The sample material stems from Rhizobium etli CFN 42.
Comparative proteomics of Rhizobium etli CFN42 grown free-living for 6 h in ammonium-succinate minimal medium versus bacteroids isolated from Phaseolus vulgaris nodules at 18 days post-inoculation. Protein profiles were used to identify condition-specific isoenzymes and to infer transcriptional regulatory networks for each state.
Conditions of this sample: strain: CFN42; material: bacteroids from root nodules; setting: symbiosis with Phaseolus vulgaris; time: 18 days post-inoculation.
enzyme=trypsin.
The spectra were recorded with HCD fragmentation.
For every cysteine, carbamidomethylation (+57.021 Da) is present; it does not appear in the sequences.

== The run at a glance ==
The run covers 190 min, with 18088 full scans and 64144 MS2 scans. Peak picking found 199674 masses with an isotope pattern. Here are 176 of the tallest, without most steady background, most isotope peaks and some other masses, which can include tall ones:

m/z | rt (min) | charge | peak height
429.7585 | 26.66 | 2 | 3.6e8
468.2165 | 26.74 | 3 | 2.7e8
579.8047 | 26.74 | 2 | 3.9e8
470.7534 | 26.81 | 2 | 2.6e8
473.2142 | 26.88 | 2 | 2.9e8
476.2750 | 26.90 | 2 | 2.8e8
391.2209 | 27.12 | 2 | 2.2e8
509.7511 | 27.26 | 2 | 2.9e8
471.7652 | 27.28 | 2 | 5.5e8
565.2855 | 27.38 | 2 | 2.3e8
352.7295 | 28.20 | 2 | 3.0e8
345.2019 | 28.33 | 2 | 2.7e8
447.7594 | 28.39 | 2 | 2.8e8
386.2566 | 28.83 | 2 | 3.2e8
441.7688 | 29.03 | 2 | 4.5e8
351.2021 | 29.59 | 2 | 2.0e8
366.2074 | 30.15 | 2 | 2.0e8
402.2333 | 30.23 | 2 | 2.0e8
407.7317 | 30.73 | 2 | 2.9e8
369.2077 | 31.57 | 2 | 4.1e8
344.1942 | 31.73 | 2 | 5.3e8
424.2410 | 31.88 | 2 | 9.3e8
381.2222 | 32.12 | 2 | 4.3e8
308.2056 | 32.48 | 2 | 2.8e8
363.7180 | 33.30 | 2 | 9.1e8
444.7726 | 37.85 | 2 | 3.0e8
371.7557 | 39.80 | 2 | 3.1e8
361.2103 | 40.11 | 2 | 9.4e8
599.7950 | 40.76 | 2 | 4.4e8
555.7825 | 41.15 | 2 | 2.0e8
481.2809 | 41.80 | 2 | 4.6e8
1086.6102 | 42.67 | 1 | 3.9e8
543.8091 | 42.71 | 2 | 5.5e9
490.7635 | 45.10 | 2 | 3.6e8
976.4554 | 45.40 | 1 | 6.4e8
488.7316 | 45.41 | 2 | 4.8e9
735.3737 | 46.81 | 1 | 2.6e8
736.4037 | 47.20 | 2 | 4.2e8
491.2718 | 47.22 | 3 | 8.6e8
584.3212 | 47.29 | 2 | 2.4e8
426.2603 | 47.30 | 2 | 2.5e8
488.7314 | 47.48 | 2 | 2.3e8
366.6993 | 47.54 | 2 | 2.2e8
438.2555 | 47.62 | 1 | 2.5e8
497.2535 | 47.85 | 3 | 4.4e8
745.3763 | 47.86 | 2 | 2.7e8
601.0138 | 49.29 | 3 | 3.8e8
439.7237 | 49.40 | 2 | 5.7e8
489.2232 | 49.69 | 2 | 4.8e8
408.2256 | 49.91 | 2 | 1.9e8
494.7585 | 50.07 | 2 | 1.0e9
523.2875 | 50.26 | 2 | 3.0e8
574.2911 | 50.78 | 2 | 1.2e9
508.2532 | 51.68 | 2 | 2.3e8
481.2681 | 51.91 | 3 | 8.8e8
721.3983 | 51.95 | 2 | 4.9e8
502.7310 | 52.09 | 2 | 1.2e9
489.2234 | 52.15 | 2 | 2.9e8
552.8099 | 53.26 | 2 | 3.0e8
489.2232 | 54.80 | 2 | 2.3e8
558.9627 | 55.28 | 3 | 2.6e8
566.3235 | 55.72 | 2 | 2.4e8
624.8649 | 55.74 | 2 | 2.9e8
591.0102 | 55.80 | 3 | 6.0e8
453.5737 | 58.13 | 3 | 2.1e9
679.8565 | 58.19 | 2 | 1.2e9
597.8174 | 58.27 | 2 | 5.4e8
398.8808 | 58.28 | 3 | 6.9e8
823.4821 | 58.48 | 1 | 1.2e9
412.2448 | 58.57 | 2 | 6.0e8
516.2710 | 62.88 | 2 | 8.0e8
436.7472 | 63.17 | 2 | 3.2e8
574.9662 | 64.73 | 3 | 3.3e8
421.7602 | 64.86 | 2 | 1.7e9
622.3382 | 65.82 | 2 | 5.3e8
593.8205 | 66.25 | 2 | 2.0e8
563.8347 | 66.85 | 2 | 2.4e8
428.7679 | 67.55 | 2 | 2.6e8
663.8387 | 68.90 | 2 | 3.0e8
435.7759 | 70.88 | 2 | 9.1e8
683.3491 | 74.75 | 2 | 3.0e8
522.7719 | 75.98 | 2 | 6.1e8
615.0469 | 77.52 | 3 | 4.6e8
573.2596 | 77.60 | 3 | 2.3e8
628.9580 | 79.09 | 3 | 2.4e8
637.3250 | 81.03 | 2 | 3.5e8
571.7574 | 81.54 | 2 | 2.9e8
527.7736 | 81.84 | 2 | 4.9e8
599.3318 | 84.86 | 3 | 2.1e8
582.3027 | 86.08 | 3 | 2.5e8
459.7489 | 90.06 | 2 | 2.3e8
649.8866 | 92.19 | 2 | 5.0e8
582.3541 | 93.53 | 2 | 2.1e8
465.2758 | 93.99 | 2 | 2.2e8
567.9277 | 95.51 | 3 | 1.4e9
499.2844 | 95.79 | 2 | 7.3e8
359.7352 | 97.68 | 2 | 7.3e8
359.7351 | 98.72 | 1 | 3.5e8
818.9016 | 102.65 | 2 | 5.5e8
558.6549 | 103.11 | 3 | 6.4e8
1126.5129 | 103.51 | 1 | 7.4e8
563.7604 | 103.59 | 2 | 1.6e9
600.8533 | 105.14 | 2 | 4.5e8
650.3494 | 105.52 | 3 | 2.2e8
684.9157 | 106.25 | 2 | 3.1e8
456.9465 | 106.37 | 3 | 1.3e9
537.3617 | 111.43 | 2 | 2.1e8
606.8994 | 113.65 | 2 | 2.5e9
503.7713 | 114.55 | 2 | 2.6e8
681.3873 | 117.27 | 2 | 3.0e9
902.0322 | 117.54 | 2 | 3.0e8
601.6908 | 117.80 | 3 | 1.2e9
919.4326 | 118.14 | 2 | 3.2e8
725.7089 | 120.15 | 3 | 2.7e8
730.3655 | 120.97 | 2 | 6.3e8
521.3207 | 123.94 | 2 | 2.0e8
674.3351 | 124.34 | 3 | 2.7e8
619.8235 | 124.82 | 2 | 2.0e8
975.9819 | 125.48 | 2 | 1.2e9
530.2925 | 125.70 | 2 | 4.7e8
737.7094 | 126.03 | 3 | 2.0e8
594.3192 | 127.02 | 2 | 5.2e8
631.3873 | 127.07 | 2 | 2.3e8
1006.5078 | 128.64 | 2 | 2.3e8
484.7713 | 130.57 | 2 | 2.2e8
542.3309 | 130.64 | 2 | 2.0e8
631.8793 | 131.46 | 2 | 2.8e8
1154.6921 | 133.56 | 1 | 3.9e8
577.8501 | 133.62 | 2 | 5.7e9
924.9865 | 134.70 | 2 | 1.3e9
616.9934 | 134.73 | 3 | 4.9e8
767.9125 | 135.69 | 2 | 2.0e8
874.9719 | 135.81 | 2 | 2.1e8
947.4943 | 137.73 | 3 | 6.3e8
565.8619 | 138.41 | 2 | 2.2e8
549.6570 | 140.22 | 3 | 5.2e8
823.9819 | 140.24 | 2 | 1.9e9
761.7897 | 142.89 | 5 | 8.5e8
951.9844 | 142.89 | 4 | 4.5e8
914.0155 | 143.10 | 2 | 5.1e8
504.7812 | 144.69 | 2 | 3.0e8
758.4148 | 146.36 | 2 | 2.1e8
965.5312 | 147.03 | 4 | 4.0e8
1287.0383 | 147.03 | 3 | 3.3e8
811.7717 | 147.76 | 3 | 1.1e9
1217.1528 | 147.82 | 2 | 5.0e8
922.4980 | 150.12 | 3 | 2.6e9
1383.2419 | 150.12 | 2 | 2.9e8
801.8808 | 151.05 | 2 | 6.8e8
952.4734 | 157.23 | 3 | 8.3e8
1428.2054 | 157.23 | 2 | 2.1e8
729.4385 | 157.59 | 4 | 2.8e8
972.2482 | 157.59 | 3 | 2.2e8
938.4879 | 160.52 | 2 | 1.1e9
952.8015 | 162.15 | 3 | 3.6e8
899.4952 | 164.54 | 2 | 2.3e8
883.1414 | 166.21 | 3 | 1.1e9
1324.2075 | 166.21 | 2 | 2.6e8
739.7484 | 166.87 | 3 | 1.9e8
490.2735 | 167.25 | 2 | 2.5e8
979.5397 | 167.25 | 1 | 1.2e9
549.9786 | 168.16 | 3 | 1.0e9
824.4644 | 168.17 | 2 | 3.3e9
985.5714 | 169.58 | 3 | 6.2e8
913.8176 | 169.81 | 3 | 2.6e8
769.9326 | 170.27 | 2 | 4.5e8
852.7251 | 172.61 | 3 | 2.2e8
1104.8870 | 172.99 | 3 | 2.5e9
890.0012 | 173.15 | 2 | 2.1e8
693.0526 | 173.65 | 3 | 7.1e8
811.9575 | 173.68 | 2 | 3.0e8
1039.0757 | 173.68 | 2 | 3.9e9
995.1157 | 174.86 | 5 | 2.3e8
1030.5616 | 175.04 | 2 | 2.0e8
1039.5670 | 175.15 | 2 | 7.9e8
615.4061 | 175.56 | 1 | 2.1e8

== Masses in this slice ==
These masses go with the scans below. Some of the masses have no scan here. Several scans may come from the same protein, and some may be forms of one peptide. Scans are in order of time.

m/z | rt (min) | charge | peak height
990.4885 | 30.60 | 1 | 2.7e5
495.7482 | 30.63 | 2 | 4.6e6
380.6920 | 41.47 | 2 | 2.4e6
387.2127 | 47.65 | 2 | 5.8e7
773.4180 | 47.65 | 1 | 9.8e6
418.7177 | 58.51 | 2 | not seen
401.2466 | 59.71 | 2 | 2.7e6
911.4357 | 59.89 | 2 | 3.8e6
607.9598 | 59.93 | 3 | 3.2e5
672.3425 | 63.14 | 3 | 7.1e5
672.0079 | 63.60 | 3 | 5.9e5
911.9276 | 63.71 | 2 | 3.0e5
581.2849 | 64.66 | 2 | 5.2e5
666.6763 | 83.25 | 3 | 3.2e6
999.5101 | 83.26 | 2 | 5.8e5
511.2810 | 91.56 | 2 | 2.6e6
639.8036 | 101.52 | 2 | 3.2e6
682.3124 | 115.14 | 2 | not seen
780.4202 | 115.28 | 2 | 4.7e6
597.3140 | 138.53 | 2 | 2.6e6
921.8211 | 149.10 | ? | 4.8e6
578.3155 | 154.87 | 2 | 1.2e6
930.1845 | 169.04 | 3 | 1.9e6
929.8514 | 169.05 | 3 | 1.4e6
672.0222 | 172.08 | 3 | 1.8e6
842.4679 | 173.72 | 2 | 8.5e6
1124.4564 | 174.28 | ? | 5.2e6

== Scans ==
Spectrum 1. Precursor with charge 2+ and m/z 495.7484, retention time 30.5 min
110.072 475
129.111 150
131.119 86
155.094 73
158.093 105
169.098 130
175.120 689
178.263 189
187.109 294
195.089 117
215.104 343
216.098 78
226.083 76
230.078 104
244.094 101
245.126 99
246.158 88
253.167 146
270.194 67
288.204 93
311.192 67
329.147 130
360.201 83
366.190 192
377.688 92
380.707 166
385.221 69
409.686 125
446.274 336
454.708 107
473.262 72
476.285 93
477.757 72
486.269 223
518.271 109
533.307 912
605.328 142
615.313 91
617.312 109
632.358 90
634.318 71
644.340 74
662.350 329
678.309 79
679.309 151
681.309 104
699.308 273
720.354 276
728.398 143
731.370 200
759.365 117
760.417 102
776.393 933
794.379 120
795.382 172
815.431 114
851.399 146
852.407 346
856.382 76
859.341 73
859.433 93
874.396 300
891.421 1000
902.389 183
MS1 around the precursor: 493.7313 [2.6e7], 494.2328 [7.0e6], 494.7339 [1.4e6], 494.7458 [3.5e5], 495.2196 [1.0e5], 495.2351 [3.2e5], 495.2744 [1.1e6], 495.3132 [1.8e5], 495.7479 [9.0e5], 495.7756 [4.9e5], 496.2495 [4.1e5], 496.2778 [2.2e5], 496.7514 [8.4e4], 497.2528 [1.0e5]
Likeliest peptide: VDNESGTIR
Match confidence: 0.99
Fragment matches: 158.093 = y1-NH3; 175.120 = y1; 187.109 = a2; 215.104 = b2; 216.098 = int. NE-CO; 226.083 = int. NE-H2O; 230.078 = int. DN; 244.094 = int. NE; 270.194 = y2-H2O; 288.204 = y2; 329.147 = b3; 446.274 = y4; 533.307 = y5; 644.340 = y6-H2O; 662.350 = y6; 759.365 = y7-NH3; 776.393 = y7; 874.396 = y8-NH3; 891.421 = y8

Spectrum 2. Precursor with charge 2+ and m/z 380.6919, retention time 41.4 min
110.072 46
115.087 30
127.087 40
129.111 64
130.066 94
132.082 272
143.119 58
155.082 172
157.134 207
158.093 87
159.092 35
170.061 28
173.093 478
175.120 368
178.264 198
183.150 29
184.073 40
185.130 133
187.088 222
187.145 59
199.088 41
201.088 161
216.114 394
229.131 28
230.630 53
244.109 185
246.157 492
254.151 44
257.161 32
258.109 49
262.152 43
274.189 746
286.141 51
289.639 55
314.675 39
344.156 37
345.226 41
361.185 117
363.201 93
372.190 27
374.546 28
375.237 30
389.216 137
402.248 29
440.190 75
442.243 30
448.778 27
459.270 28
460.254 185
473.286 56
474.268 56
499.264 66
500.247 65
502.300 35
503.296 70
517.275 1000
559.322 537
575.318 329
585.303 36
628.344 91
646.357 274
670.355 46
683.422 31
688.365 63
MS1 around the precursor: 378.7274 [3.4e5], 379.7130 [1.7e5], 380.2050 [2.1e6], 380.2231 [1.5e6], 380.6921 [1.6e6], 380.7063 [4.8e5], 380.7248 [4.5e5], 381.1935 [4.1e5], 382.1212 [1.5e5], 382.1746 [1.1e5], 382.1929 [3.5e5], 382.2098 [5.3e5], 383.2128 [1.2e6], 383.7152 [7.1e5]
Likeliest peptide: GWGPTSR
Match confidence: 0.85
Close rivals: something unlisted (0.15)
Fragment matches: 158.093 = y1-NH3; 159.092 = imm. W; 175.120 = y1; 216.114 = a2; 230.630 = y4 2+; 244.109 = b2; 262.152 = y2; 286.141 = int. PTS; 363.201 = y3; 442.243 = y4-H2O; 460.254 = y4; 499.264 = y5-H2O; 500.247 = y5-NH3; 517.275 = y5

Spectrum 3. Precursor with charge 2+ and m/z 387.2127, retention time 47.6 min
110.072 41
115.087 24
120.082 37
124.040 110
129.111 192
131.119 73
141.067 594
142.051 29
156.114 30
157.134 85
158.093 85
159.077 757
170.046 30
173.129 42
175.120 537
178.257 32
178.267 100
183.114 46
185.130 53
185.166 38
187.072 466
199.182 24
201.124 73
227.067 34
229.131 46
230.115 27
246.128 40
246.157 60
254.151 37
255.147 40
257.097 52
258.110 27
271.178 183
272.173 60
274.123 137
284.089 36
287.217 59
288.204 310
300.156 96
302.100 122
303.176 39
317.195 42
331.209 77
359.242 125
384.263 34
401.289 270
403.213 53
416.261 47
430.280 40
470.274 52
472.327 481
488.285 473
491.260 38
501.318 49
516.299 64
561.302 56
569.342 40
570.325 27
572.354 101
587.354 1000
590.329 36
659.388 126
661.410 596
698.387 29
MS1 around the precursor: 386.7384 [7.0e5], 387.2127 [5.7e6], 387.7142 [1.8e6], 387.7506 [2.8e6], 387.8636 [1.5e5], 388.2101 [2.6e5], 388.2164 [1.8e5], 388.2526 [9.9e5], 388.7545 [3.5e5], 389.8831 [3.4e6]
Likeliest peptide: GEDAILR
Match confidence: 0.85
Close rivals: something unlisted (0.15)
Fragment matches: 157.134 = int. AI-CO; 158.093 = y1-NH3; 159.077 = a2; 175.120 = y1; 185.130 = int. AI; 187.072 = b2; 271.178 = y2-NH3; 284.089 = b3-H2O; 288.204 = y2; 300.156 = int. DAI; 302.100 = b3; 384.263 = y3-NH3; 401.289 = y3; 472.327 = y4; 569.342 = y5-H2O; 570.325 = y5-NH3; 587.354 = y5; 698.387 = y6-H2O

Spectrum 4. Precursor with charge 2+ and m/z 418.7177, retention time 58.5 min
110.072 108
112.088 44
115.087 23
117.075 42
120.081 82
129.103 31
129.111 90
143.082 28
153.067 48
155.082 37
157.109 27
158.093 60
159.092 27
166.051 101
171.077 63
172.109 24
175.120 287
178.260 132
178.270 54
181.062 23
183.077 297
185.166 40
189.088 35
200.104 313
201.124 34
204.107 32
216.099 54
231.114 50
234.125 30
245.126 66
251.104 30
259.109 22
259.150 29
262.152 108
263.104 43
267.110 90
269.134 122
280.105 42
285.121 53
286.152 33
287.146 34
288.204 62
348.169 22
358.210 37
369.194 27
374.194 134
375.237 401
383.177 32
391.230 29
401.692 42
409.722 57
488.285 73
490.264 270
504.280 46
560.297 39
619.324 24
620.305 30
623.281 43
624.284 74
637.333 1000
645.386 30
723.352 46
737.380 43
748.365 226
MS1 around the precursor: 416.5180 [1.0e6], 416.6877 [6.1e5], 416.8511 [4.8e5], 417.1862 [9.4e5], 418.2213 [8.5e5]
Likeliest peptide: AQFDLSR
Match confidence: 0.99
Fragment matches: 112.088 = imm. R-NH3; 120.081 = imm. F; 157.109 = y1-H2O; 158.093 = y1-NH3; 172.109 = a2; 175.120 = y1; 183.077 = b2-NH3; 200.104 = b2; 201.124 = int. LS; 245.126 = y2-NH3; 262.152 = y2; 263.104 = int. FD; 358.210 = y3-NH3; 374.194 = y6-H2O 2+; 375.237 = y3; 490.264 = y4; 619.324 = y5-H2O; 620.305 = y5-NH3; 637.333 = y5; 748.365 = y6-NH3

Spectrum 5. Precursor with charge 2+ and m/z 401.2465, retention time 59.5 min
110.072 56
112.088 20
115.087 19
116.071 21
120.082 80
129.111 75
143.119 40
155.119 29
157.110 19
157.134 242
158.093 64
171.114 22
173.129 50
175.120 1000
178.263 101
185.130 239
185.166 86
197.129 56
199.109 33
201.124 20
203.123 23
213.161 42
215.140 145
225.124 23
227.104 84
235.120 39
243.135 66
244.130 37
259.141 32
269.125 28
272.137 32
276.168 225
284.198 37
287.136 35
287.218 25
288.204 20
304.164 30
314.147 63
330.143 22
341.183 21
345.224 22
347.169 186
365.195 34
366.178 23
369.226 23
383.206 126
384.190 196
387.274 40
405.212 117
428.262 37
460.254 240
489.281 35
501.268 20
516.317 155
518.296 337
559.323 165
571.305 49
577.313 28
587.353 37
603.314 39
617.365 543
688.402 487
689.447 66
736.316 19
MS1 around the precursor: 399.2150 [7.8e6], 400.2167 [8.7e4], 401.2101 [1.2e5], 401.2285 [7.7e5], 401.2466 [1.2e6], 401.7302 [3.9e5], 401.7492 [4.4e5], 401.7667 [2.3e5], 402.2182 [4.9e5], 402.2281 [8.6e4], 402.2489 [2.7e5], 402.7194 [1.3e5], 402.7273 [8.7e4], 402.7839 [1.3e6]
Likeliest peptide: IAVLETR
Match confidence: 0.85
Close rivals: LAVLETR (0.15)
These differ only by I and L, which have the same mass.
Fragment matches under the best match: 112.088 = imm. R-NH3; 143.119 = int. AV-CO; 157.110 = y1-H2O; 157.134 = a2; 158.093 = y1-NH3; 171.114 = int. AV; 175.120 = y1; 185.130 = b2; 185.166 = int. VL-CO; 213.161 = int. VL; 215.140 = int. LE-CO; 225.124 = int. LE-H2O; 243.135 = int. LE; 259.141 = y2-NH3; 276.168 = y2; 284.198 = b3; 405.212 = y3; 501.268 = y4-NH3; 518.296 = y4; 617.365 = y5; 688.402 = y6

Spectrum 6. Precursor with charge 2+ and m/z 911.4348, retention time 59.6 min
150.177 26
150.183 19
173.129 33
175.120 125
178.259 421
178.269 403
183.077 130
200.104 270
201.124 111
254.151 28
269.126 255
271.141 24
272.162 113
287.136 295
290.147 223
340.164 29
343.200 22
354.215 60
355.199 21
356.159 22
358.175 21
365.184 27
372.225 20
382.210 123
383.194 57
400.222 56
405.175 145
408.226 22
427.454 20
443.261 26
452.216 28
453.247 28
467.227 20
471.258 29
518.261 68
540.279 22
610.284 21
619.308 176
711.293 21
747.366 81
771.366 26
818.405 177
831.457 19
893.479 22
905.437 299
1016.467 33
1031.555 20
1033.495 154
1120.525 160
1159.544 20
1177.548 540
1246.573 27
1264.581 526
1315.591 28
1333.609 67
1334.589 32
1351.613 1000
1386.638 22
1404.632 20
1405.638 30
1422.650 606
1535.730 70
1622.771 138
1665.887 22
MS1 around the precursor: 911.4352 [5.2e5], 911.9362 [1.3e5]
Likeliest peptide: AQSLASSGSQSAQTLDDR
Match confidence: 0.99
Fragment matches: 173.129 = int. SL-CO; 175.120 = y1; 183.077 = b2-NH3; 200.104 = b2; 201.124 = int. SL; 254.151 = int. SLA-H2O; 269.126 = b3-H2O; 272.162 = int. SLA; 287.136 = b3; 290.147 = y2; 343.200 = int. QTL; 372.225 = a4; 382.210 = b4-H2O; 383.194 = b4-NH3; 400.222 = b4; 405.175 = y3; 443.261 = a5; 453.247 = b5-H2O; 471.258 = b5; 518.261 = y4; 540.279 = b6-H2O; 619.308 = y5; 747.366 = y6; 771.366 = b9-H2O; 818.405 = y7; 905.437 = y8; 1016.467 = y9-NH3; 1033.495 = y9; 1120.525 = y10; 1159.544 = y11-H2O; 1177.548 = y11; 1246.573 = y12-H2O; 1264.581 = y12; 1333.609 = y13-H2O; 1334.589 = y13-NH3; 1351.613 = y13; 1404.632 = y14-H2O; 1405.638 = y14-H2O 13C; 1422.650 = y14; 1535.730 = y15; 1622.771 = y16

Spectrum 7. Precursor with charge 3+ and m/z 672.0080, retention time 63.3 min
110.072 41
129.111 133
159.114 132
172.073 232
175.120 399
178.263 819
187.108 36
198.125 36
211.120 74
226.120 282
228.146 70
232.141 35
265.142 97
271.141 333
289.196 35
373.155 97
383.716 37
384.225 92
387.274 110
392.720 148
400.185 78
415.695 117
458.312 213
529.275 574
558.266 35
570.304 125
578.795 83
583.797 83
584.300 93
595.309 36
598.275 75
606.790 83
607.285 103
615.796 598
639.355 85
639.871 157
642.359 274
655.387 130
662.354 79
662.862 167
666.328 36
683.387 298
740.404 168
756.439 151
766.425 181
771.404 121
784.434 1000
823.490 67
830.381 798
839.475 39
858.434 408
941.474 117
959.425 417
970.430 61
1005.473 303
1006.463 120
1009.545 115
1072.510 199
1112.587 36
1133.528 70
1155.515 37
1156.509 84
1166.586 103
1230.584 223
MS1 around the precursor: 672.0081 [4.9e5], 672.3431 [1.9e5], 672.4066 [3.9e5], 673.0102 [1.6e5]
Likeliest peptide: ARPGSTITPQM[+15.9949]SELPQER
Match confidence: 0.99
Fragment matches: 175.120 = y1; 198.125 = int. PQ-CO; 211.120 = b2-NH3; 226.120 = int. PQ; 228.146 = b2; 265.142 = y4 2+; 373.155 = int. PQM[+15.9949]; 383.716 = b8-H2O 2+; 392.720 = b8 2+; 529.275 = y4; 558.266 = y9-H2O 2+; 570.304 = b6; 578.795 = b11 2+; 583.797 = y10-CH4SO 2+; 584.300 = y10-CH4SO 2+ 13C; 606.790 = y10-H2O 2+; 607.285 = y10-NH3 2+; 615.796 = y10 2+; 642.359 = y5; 655.387 = a7; 683.387 = b7; 756.439 = a8; 766.425 = b8-H2O; 771.404 = y6; 784.434 = b8; 858.434 = y7; 941.474 = y8-CH4SO; 1005.473 = y8; 1009.545 = b10; 1133.528 = y9; 1166.586 = y10-CH4SO; 1230.584 = y10

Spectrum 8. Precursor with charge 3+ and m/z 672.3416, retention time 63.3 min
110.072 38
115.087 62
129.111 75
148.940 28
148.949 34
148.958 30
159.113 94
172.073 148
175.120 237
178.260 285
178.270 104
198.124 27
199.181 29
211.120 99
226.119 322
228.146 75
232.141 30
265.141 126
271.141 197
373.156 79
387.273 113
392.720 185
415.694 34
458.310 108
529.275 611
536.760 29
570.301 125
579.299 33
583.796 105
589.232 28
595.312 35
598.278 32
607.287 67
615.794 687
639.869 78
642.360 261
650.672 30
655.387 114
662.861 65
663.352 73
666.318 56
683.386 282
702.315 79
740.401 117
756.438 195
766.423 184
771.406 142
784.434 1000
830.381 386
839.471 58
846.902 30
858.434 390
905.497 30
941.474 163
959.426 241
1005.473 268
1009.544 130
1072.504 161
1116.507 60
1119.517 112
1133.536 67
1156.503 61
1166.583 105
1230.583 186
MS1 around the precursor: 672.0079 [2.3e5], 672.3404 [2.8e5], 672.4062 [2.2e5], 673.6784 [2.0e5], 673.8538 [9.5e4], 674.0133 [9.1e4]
Likeliest peptide: ARPGSTITPQM[+15.9949]SELPQER isolated at M+1
Match confidence: 0.99
Fragment matches: 175.120 = y1; 198.124 = int. PQ-CO; 211.120 = b2-NH3; 226.119 = int. PQ; 228.146 = b2; 265.141 = y4 2+; 373.156 = int. PQM[+15.9949]; 392.720 = b8 2+; 529.275 = y4; 570.301 = b6; 583.796 = y10-CH4SO 2+; 589.232 = int. PQM[+15.9949]SE; 607.287 = y10-NH3 2+; 615.794 = y10 2+; 642.360 = y5; 650.672 = prec-CH4SO 3+; 655.387 = a7; 666.318 = y11 2+; 683.386 = b7; 702.315 = int. PQM[+15.9949]SEL; 756.438 = a8; 766.423 = b8-H2O; 771.406 = y6; 784.434 = b8; 858.434 = y7; 941.474 = y8-CH4SO; 1005.473 = y8; 1009.544 = b10; 1116.507 = y9-NH3; 1133.536 = y9; 1166.583 = y10-CH4SO; 1230.583 = y10

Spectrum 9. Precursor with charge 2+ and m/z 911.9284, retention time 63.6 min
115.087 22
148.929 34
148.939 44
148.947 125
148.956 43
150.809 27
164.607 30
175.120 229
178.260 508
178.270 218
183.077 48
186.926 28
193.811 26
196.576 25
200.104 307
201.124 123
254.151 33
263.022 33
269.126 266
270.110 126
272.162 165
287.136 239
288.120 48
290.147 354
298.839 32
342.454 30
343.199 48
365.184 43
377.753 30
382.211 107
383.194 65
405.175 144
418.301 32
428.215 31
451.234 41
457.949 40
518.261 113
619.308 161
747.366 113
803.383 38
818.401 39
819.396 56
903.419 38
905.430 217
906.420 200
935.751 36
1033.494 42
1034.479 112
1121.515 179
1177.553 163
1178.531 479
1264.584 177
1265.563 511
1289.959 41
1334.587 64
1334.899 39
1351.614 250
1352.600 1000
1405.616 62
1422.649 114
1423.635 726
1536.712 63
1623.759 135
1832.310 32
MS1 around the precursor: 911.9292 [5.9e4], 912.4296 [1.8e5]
Against scan 6, the neutral mass is about 0.99 Da heavier. Recurring here: scan 6's y1, y2, y3, y4, y5, y6, y7 and y8. Moved by the same mass: scan 6's y9 to 1034.479, y10 to 1121.515, y11 to 1178.531, y12 to 1265.563, y13 to 1352.600.
Likeliest peptide: AQSLASSGSQ[+0.9840]SAQTLDDR
Match confidence: 0.85
Close rivals: something unlisted (0.15)
Fragment matches: 175.120 = y1; 183.077 = b2-NH3; 200.104 = b2; 201.124 = int. SL; 254.151 = int. SLA-H2O; 269.126 = b3-H2O; 270.110 = b3-NH3; 272.162 = int. SLA; 287.136 = b3; 288.120 = int. Q[+0.9840]SA; 290.147 = y2; 343.199 = int. QTL; 382.211 = b4-H2O; 383.194 = b4-NH3; 405.175 = y3; 518.261 = y4; 619.308 = y5; 747.366 = y6; 803.383 = y16-H2O 2+; 818.401 = y7; 903.419 = prec-NH3 2+; 905.430 = y8; 1034.479 = y9; 1121.515 = y10; 1178.531 = y11; 1265.563 = y12; 1334.587 = y13-H2O; 1352.600 = y13; 1405.616 = y14-H2O; 1423.635 = y14; 1536.712 = y15; 1623.759 = y16

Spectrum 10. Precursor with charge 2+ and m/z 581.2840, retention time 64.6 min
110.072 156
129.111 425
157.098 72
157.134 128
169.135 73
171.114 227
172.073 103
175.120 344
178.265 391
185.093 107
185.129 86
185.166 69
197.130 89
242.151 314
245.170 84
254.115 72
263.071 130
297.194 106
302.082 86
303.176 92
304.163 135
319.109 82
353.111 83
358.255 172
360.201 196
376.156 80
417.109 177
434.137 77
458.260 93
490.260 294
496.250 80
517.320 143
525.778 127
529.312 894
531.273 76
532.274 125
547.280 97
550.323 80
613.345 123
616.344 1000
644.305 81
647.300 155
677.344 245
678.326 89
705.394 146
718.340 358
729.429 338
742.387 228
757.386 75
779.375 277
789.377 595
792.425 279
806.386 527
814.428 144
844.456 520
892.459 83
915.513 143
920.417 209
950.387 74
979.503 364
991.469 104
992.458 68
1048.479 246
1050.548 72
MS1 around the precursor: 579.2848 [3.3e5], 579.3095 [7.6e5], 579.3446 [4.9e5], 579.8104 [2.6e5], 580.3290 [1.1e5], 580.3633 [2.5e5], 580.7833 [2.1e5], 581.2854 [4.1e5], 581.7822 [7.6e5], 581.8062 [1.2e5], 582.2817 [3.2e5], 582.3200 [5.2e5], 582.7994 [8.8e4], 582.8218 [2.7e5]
Likeliest peptide: LGAMAADEVER
Match confidence: 0.99
Fragment matches: 171.114 = b2; 175.120 = y1; 242.151 = b3; 304.163 = y2; 532.274 = y4; 647.300 = y5; 718.340 = y6; 789.377 = y7; 920.417 = y8; 1048.479 = y10
Probably co-isolated: GNM[+15.9949]DLSPSGIR, charge 2, m/z 581.78; its peaks: 172.073 = b2; 319.109 = b3; 434.137 = b4; 529.312 = y5; 616.344 = y6; 729.429 = y7; 844.456 = y8

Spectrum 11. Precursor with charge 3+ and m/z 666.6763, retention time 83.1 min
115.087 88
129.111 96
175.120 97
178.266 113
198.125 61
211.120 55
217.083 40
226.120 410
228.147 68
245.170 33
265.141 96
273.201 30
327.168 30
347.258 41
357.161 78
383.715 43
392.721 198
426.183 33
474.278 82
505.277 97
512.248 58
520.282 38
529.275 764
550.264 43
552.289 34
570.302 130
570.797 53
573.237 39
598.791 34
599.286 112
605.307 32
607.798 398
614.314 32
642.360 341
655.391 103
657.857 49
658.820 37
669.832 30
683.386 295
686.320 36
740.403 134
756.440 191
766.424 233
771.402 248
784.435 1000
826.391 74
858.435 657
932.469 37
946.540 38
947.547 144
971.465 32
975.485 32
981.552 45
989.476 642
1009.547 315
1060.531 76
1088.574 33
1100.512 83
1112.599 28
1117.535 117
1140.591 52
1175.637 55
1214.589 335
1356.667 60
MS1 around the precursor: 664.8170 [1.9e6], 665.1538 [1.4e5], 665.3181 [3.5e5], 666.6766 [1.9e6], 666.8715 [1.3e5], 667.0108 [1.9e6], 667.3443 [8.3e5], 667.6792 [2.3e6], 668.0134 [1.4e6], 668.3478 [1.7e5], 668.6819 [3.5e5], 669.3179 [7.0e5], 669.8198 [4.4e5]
Compared with scan 7, the neutral mass is about 16.00 Da lighter. Recurring here: scan 7's b8 2+, b10, y1, y4, y4 2+, y5, y6 and y7. Shifted by that mass, divided by the ion's charge: scan 7's b11 2+ to 570.797, y8 to 989.476, y9 to 1117.535, y10 to 1214.589, y10 2+ to 607.798.
Likeliest peptide: ARPGSTITPQMSELPQER
Match confidence: 0.99
Fragment matches: 175.120 = y1; 198.125 = int. PQ-CO; 211.120 = b2-NH3; 217.083 = int. SE; 226.120 = int. PQ; 228.147 = b2; 265.141 = y4 2+; 327.168 = int. TPQ; 357.161 = int. PQM; 383.715 = b8-H2O 2+; 392.721 = b8 2+; 505.277 = b10 2+; 512.248 = y4-NH3; 529.275 = y4; 550.264 = y9-H2O 2+; 552.289 = b6-H2O; 570.302 = b6; 570.797 = b11 2+; 573.237 = int. PQMSE; 598.791 = y10-H2O 2+; 599.286 = y10-NH3 2+; 605.307 = b12-H2O 2+; 607.798 = y10 2+; 614.314 = b12 2+; 642.360 = y5; 655.391 = a7; 669.832 = b13-H2O 2+; 683.386 = b7; 686.320 = int. PQMSEL; 756.440 = a8; 766.424 = b8-H2O; 771.402 = y6; 784.435 = b8; 858.435 = y7; 971.465 = y8-H2O; 981.552 = a10; 989.476 = y8; 1009.547 = b10; 1100.512 = y9-NH3; 1112.599 = a11; 1117.535 = y9; 1140.591 = b11; 1214.589 = y10; 1356.667 = b13

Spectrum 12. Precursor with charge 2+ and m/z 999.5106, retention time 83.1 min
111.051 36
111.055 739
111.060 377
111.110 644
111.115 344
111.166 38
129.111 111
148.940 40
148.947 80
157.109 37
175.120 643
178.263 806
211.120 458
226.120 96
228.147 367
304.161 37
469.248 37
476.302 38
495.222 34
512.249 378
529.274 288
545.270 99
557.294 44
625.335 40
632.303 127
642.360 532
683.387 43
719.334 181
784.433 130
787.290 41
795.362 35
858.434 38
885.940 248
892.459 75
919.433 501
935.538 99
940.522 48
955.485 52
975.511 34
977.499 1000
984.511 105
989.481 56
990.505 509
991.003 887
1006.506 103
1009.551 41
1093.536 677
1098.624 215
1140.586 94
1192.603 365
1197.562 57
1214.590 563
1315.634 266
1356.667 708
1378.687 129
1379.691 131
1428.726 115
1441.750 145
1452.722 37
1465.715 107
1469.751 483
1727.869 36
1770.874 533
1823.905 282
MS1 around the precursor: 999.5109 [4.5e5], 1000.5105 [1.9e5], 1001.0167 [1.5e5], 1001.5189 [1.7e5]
The same neutral mass as scan 11, at another charge and at about the same time. Recurring here: that scan's b11, b13, y1, y4, y5, y7, y8 and y10.
Likeliest peptide: ARPGSTITPQMSELPQER
Match confidence: 0.99
Fragment matches: 157.109 = y1-H2O; 175.120 = y1; 211.120 = b2-NH3; 226.120 = int. PQ; 228.147 = b2; 304.161 = y2; 469.248 = b5; 512.249 = y4-NH3; 529.274 = y4; 557.294 = int. PGSTIT; 625.335 = y5-NH3; 642.360 = y5; 683.387 = b7; 784.433 = b8; 858.434 = y7; 885.940 = y16 2+; 955.485 = y17-NH3 2+; 989.481 = y8; 990.505 = prec-H2O 2+; 991.003 = prec-NH3 2+; 1009.551 = b10; 1140.586 = b11; 1197.562 = y10-NH3; 1214.590 = y10; 1315.634 = y11; 1356.667 = b13; 1428.726 = y12; 1441.750 = a14; 1452.722 = b14-NH3; 1469.751 = b14; 1770.874 = y16; 1823.905 = b17

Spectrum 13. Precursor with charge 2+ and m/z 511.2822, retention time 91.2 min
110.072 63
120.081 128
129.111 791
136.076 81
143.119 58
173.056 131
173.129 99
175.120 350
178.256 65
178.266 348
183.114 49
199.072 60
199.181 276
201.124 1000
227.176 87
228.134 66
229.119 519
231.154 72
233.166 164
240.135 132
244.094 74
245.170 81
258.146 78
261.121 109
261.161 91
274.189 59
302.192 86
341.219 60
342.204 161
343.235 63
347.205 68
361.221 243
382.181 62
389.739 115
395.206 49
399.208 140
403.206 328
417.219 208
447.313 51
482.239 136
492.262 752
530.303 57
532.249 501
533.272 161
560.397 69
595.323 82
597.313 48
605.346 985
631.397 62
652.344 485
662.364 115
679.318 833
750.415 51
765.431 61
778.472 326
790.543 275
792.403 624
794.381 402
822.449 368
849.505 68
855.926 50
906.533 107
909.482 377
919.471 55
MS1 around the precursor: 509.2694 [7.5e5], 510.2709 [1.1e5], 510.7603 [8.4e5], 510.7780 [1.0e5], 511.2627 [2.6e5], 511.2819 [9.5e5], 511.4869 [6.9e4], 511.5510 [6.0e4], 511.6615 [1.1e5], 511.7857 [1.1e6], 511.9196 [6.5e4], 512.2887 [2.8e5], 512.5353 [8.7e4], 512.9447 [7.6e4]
Likeliest peptide: LLNFADTAR isolated at M+1
Match confidence: 0.60
Close rivals: something unlisted (0.40)
Fragment matches: 120.081 = imm. F; 175.120 = y1; 199.181 = a2; 227.176 = b2; 341.219 = b3; 347.205 = y3; 533.272 = y5; 794.381 = y7

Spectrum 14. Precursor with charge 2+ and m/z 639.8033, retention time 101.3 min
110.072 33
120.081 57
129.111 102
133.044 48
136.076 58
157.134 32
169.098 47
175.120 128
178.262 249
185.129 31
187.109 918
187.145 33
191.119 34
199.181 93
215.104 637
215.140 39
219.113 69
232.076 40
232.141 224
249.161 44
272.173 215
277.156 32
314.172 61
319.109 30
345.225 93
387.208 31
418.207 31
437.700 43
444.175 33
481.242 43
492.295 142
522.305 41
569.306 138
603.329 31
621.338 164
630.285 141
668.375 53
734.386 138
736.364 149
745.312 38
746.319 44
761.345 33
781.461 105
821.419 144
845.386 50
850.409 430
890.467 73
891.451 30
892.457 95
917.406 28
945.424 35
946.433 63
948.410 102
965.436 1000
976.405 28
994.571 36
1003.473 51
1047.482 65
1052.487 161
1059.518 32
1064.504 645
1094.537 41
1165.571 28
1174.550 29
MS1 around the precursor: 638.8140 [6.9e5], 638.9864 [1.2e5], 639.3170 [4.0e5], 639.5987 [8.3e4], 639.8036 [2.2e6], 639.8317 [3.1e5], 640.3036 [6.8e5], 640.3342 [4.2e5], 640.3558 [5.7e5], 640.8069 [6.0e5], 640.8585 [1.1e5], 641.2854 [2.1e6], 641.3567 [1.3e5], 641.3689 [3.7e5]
Likeliest peptide: DVVDNDEFIGR
Match confidence: 0.99
Fragment matches: 120.081 = imm. F; 175.120 = y1; 187.109 = a2; 215.104 = b2; 232.141 = y2; 314.172 = b3; 345.225 = y3; 444.175 = int. VDND; 492.295 = y4; 603.329 = y5-H2O; 621.338 = y5; 736.364 = y6; 850.409 = y7; 948.410 = y8-NH3; 965.436 = y8; 1064.504 = y9
Probably co-isolated: LLCASPDYLAR, charge 2, m/z 639.83; its peaks: 387.208 = b3; 522.305 = y4; 734.386 = y6; 821.419 = y7; 892.457 = y8; 1052.487 = y9; 1165.571 = y10

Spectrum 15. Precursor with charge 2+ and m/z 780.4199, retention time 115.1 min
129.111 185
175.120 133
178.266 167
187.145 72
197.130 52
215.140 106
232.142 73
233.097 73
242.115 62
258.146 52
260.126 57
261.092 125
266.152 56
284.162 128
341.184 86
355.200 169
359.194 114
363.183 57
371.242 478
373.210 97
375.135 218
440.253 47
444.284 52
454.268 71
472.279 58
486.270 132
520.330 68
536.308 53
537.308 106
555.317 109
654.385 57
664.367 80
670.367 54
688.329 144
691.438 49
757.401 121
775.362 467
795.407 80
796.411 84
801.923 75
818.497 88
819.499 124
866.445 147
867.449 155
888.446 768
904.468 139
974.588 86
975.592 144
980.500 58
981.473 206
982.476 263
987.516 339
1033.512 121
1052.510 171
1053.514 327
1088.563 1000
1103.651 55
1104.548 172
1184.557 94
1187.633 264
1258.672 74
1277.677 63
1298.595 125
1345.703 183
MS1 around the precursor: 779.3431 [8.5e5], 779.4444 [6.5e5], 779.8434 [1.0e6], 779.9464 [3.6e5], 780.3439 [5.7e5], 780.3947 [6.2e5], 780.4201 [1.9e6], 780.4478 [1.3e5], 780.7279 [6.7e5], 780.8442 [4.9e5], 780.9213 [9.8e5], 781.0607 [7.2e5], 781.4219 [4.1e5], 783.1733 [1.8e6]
Likeliest peptide: LTSAVTVLSSDDPVR
Match confidence: 0.99
Fragment matches: 175.120 = y1; 187.145 = a2; 197.130 = b2-H2O; 215.140 = b2; 242.115 = int. TSA-H2O; 258.146 = int. SAV; 260.126 = int. TSA; 284.162 = b3-H2O; 355.200 = b4-H2O; 359.194 = int. TSAV; 371.242 = y3; 373.210 = b4; 444.284 = a5; 454.268 = b5-H2O; 472.279 = b5; 486.270 = y4; 555.317 = b6-H2O; 654.385 = b7-H2O; 688.329 = y6; 775.362 = y7; 888.446 = y8; 987.516 = y9; 1088.563 = y10; 1187.633 = y11; 1258.672 = y12; 1345.703 = y13

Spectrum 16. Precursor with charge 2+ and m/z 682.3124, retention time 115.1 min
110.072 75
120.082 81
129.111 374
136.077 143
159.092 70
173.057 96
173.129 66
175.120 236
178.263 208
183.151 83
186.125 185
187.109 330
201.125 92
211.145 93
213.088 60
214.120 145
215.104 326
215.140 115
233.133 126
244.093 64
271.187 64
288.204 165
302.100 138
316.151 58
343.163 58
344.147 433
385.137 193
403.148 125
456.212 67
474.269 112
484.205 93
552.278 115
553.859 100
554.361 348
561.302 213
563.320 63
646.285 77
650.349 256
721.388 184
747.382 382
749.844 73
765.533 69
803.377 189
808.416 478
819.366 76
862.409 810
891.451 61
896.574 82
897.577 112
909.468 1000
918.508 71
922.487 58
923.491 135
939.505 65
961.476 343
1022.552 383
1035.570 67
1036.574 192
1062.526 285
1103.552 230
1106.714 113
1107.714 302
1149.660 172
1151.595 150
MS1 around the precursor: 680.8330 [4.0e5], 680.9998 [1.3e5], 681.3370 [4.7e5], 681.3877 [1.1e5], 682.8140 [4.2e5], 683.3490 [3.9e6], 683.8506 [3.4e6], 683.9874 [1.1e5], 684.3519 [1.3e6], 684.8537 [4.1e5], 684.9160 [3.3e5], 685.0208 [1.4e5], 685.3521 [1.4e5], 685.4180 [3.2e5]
Likeliest peptide: DGETVDWSGELR
Match confidence: 0.99
Fragment matches: 159.092 = imm. W; 173.057 = b2; 175.120 = y1; 288.204 = y2; 302.100 = b3; 316.151 = int. TVD; 385.137 = b4-H2O; 403.148 = b4; 474.269 = y4; 484.205 = b5-H2O; 561.302 = y5; 747.382 = y6; 862.409 = y7; 961.476 = y8; 1062.526 = y9

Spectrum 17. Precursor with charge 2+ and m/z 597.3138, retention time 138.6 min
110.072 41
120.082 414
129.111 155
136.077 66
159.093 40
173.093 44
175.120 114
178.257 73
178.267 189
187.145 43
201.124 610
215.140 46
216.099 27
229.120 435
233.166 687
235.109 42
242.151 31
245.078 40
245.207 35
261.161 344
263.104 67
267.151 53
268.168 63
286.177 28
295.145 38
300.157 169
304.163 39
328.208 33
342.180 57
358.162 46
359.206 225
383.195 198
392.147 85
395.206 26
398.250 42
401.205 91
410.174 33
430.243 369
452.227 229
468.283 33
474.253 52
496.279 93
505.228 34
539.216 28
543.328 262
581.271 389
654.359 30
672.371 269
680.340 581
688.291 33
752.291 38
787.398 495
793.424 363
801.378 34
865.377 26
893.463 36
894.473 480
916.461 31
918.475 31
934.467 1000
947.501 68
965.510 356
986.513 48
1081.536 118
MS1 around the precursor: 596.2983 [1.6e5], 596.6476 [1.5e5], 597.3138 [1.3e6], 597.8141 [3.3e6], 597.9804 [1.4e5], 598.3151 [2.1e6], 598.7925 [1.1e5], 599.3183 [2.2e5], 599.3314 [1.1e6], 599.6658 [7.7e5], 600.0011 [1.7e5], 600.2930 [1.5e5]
Likeliest peptide: DLATLVEGGYR
Match confidence: 0.99
Fragment matches: 136.077 = imm. Y; 173.093 = int. AT; 175.120 = y1; 187.145 = int. TL-CO; 201.124 = a2; 215.140 = int. TL; 229.120 = b2; 268.168 = int. LAT-H2O; 286.177 = int. LAT; 300.157 = b3; 383.195 = b4-H2O; 395.206 = y3; 401.205 = b4; 452.227 = y4; 474.253 = y9-H2O 2+; 496.279 = b5-H2O; 581.271 = y5; 680.340 = y6; 793.424 = y7; 894.473 = y8; 947.501 = y9-H2O; 965.510 = y9
Probably co-isolated: LFFDEIAPSR, charge 2, m/z 597.81; its peaks: 261.161 = b2; 359.206 = y3; 430.243 = y4; 543.328 = y5; 672.371 = y6; 787.398 = y7; 934.467 = y8; 1081.536 = y9

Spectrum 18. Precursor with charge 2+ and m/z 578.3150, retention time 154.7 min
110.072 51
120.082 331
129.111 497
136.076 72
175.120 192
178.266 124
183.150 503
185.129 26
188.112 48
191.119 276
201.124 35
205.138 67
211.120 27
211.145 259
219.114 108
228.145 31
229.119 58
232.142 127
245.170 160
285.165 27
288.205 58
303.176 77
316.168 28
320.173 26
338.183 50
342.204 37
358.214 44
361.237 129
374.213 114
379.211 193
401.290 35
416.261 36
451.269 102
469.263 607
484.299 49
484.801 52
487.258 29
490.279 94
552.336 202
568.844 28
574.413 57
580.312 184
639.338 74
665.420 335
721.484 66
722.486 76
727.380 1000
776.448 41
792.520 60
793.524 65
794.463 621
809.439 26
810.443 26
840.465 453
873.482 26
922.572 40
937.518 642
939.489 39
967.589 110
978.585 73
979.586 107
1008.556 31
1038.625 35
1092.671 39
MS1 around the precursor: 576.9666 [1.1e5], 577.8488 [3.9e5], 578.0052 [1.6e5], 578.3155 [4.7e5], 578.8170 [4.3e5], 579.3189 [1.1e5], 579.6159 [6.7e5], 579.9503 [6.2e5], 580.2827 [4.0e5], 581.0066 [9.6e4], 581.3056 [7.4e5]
Likeliest peptide: FAPLFELYR
Match confidence: 0.99
Fragment matches: 120.082 = imm. F; 136.076 = imm. Y; 175.120 = y1; 183.150 = int. PL-CO; 191.119 = a2; 211.145 = int. PL; 219.114 = b2; 316.168 = b3; 320.173 = y2-H2O; 338.183 = y2; 358.214 = int. PLF; 451.269 = y3; 469.263 = y7 2+; 487.258 = int. PLFE; 580.312 = y4; 727.380 = y5; 840.465 = y6; 937.518 = y7; 1008.556 = y8

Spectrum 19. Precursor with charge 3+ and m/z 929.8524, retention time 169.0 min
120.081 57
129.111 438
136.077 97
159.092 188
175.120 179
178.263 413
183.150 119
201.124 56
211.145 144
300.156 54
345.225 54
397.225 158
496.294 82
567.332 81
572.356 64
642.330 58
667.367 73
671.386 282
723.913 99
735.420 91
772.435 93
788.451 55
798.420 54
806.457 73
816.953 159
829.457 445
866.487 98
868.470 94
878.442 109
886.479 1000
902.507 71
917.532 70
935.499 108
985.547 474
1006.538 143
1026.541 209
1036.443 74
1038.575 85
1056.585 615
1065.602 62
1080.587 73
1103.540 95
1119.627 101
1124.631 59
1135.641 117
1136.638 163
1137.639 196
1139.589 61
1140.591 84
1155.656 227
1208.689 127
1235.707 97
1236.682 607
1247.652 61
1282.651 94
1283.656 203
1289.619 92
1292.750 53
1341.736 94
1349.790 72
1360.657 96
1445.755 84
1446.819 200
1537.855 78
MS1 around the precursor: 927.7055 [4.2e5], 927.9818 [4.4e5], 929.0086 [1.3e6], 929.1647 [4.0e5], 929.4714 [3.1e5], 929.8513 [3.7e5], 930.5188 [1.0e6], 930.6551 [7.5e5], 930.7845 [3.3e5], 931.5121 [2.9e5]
Likeliest peptide: GVYPRPLQDPLPLWVAVGGTPQSLAR
Match confidence: 0.90
Fragment matches: 136.077 = imm. Y; 159.092 = imm. W; 175.120 = y1; 183.150 = int. PL-CO; 201.124 = int. SL; 211.145 = int. PL; 397.225 = int. PLW; 496.294 = int. PLWV; 567.332 = int. PLWVA; 667.367 = b12 2+; 671.386 = y6; 723.913 = b13 2+; 772.435 = y7; 816.953 = b14 2+; 829.457 = y8; 866.487 = b15 2+; 868.470 = y9-H2O; 886.479 = y9; 985.547 = y10; 1026.541 = b9; 1038.575 = y11-H2O; 1056.585 = y11; 1137.639 = y12-H2O; 1155.656 = y12; 1208.689 = a11; 1236.682 = b11; 1341.736 = y13; 1446.819 = b13

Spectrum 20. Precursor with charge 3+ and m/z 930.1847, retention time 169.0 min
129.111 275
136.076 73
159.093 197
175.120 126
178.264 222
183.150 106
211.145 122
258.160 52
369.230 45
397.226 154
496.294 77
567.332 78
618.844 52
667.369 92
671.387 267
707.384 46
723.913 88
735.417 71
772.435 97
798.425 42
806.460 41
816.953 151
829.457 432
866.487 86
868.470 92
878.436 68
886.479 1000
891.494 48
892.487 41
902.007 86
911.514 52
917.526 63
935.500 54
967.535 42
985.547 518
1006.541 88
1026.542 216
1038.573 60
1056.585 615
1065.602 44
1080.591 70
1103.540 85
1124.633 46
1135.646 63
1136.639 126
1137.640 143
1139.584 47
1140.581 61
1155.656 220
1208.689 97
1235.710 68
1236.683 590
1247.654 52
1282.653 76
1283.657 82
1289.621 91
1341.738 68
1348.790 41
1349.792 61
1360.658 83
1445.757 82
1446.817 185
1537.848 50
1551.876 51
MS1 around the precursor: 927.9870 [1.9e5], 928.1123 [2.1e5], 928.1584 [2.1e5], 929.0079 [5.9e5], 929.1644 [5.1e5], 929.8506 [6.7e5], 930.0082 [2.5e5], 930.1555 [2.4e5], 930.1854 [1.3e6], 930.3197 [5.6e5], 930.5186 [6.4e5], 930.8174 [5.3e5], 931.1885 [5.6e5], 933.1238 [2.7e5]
Likeliest peptide: GVYPRPLQDPLPLWVAVGGTPQSLAR isolated at M+1
Match confidence: 0.99
Fragment matches: 136.076 = imm. Y; 159.093 = imm. W; 175.120 = y1; 183.150 = int. PL-CO; 211.145 = int. PL; 397.226 = int. PLW; 496.294 = int. PLWV; 567.332 = int. PLWVA; 618.844 = b11 2+; 667.369 = b12 2+; 671.387 = y6; 707.384 = int. PRPLQD; 723.913 = b13 2+; 772.435 = y7; 816.953 = b14 2+; 829.457 = y8; 866.487 = b15 2+; 868.470 = y9-H2O; 886.479 = y9; 902.007 = b16 2+; 911.514 = b8; 967.535 = y10-H2O; 985.547 = y10; 1026.542 = b9; 1038.573 = y11-H2O; 1056.585 = y11; 1137.640 = y12-H2O; 1155.656 = y12; 1208.689 = a11; 1236.683 = b11; 1341.738 = y13; 1446.817 = b13; 1551.876 = y15

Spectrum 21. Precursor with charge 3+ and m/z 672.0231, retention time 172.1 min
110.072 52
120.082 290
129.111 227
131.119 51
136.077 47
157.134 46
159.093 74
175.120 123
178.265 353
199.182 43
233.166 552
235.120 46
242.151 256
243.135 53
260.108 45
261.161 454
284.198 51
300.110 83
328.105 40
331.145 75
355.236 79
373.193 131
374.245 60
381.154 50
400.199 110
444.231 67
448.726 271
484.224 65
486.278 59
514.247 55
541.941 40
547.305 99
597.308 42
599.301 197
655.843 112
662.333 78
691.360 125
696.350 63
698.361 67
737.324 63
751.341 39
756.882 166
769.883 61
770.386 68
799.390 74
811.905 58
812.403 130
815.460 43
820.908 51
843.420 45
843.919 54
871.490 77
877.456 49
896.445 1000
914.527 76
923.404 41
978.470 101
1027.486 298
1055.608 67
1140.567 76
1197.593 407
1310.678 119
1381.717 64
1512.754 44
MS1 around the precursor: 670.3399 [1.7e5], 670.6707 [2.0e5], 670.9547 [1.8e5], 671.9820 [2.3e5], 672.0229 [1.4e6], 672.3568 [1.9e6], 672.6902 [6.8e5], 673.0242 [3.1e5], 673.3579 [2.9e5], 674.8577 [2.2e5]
Likeliest peptide: FLLQMAIGLMPHDQIMR
Match confidence: 0.99
Fragment matches: 110.072 = imm. H; 120.082 = imm. F; 175.120 = y1; 233.166 = a2; 235.120 = int. PH; 242.151 = int. LQ; 260.108 = int. QM; 261.161 = b2; 284.198 = int. IGL; 331.145 = int. QMA; 355.236 = int. LLQ; 373.193 = int. LQM; 374.245 = b3; 381.154 = int. HDQ; 400.199 = y6 2+; 444.231 = int. LQMA; 448.726 = y7 2+; 486.278 = int. LLQM; 514.247 = y8 2+; 547.305 = y4; 599.301 = y10 2+; 655.843 = y11 2+; 662.333 = y5; 691.360 = y12 2+; 756.882 = y13 2+; 799.390 = y6; 811.905 = y14-H2O 2+; 812.403 = y14-NH3 2+; 820.908 = y14 2+; 877.456 = y15 2+; 896.445 = y7; 1027.486 = y8; 1140.567 = y9; 1197.593 = y10; 1310.678 = y11; 1381.717 = y12; 1512.754 = y13

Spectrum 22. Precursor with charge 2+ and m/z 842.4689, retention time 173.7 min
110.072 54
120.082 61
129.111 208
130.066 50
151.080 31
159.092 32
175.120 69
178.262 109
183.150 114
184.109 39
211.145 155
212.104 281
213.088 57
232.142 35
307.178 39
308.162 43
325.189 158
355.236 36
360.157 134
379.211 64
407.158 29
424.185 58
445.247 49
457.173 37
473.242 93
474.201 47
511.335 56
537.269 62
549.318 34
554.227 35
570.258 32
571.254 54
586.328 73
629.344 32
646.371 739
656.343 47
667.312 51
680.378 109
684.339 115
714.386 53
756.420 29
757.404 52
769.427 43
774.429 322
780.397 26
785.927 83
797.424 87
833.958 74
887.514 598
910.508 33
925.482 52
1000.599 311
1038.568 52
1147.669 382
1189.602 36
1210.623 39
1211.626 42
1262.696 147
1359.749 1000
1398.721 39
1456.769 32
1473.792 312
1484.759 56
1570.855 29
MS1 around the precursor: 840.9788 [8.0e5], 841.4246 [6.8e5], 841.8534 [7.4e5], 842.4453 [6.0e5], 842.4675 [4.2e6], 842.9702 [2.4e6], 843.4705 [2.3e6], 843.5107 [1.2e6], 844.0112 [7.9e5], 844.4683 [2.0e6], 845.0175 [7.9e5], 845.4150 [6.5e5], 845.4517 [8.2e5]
Likeliest peptide: LPNPDFILQPGLFGR
Match confidence: 0.99
Fragment matches: 120.082 = imm. F; 175.120 = y1; 183.150 = a2; 184.109 = int. PN-CO; 211.145 = b2; 212.104 = int. PN; 213.088 = int. PD; 232.142 = y2; 307.178 = b3-H2O; 308.162 = b3-NH3; 325.189 = b3; 355.236 = int. ILQ; 360.157 = int. PDF; 379.211 = y3; 424.185 = int. PNPD; 473.242 = int. PDFI; 474.201 = int. NPDF; 537.269 = b5; 549.318 = y5; 571.254 = int. PNPDF; 586.328 = int. PDFIL; 629.344 = y6-NH3; 646.371 = y6; 656.343 = a6; 667.312 = b6-NH3; 680.378 = y12 2+; 684.339 = b6; 714.386 = int. PDFILQ; 757.404 = y7-NH3; 769.427 = a7; 774.429 = y7; 780.397 = b7-NH3; 785.927 = y14 2+; 797.424 = b7; 833.958 = prec-NH3 2+; 887.514 = y8; 910.508 = b8; 1000.599 = y9; 1038.568 = b9; 1147.669 = y10; 1262.696 = y11; 1359.749 = y12; 1456.769 = y13-NH3; 1473.792 = y13; 1570.855 = y14

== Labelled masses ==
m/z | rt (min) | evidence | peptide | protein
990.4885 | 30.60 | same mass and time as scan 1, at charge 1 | VDNESGTIR | mexE2
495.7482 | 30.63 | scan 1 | VDNESGTIR | mexE2
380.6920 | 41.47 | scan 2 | GWGPTSR | Probable oxidoreductase protein (Q2K5K3)
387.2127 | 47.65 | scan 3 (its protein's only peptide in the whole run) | GEDAILR | fixP (rests on one peptide)
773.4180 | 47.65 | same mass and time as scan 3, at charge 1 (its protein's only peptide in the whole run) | GEDAILR | fixP (rests on one peptide)
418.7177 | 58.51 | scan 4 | AQFDLSR | Probable oxidoreductase protein (Q2K5K3)
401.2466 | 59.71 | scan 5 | IAVLETR | Probable RNA-methyltransferase protein (Q2KBR5)
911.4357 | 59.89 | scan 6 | AQSLASSGSQSAQTLDDR | mexE2
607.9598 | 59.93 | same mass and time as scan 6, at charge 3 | AQSLASSGSQSAQTLDDR | mexE2
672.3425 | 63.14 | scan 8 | ARPGSTITPQM[+15.9949]SELPQER isolated at M+1 | mexE2
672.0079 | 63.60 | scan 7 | ARPGSTITPQM[+15.9949]SELPQER | mexE2
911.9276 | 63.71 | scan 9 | AQSLASSGSQ[+0.9840]SAQTLDDR | mexE2
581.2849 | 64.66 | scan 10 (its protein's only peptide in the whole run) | LGAMAADEVER | Probable D-2-hydroxyacid dehydrogenase protein (Q2KE34) (rests on one peptide)
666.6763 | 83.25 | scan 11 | ARPGSTITPQMSELPQER | mexE2
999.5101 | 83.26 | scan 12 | ARPGSTITPQMSELPQER | mexE2
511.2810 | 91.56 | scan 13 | LLNFADTAR isolated at M+1 (uncertain) | mexE2, if the peptide is right
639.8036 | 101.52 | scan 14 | DVVDNDEFIGR | mexE2
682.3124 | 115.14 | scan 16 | DGETVDWSGELR | Probable oxidoreductase protein (Q2K5K3)
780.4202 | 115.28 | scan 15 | LTSAVTVLSSDDPVR | Probable oxidoreductase protein (Q2K5K3)
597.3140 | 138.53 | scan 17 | DLATLVEGGYR | Probable RNA-methyltransferase protein (Q2KBR5)
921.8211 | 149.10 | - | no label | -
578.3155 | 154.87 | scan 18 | FAPLFELYR | Probable oxidoreductase protein (Q2K5K3)
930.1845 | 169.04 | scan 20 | GVYPRPLQDPLPLWVAVGGTPQSLAR isolated at M+1 | Probable oxidoreductase protein (Q2K5K3)
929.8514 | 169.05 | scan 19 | GVYPRPLQDPLPLWVAVGGTPQSLAR | Probable oxidoreductase protein (Q2K5K3)
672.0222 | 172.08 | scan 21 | FLLQMAIGLMPHDQIMR | Probable oxidoreductase protein (Q2K5K3)
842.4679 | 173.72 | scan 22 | LPNPDFILQPGLFGR | mexE2
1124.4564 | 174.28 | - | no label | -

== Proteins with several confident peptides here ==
- Scans 1, 6, 7, 8, 9, 11, 12, 14 and 22: 5 peptides of Multidrug-efflux system secretion protein, HlyD family (mexE2, Q2K4W3). These scans cover residues 43-53, 123-140, 262-270, 275-289 and 361-378 of its 392 residues. Scan 13 may belong here too.
- Scans 2, 4, 15, 16, 18, 19, 20 and 21: 7 peptides of Probable oxidoreductase protein (RHE_CH03117, Q2K5K3). These scans cover residues 76-90, 145-156, 163-188, 208-216, 266-279 and 309-325 of its 353 residues.
- Scans 5 and 17: 2 peptides of Probable RNA-methyltransferase protein (RHE_CH00910, Q2KBR5). These scans cover residues 182-188 and 382-392 of its 416 residues.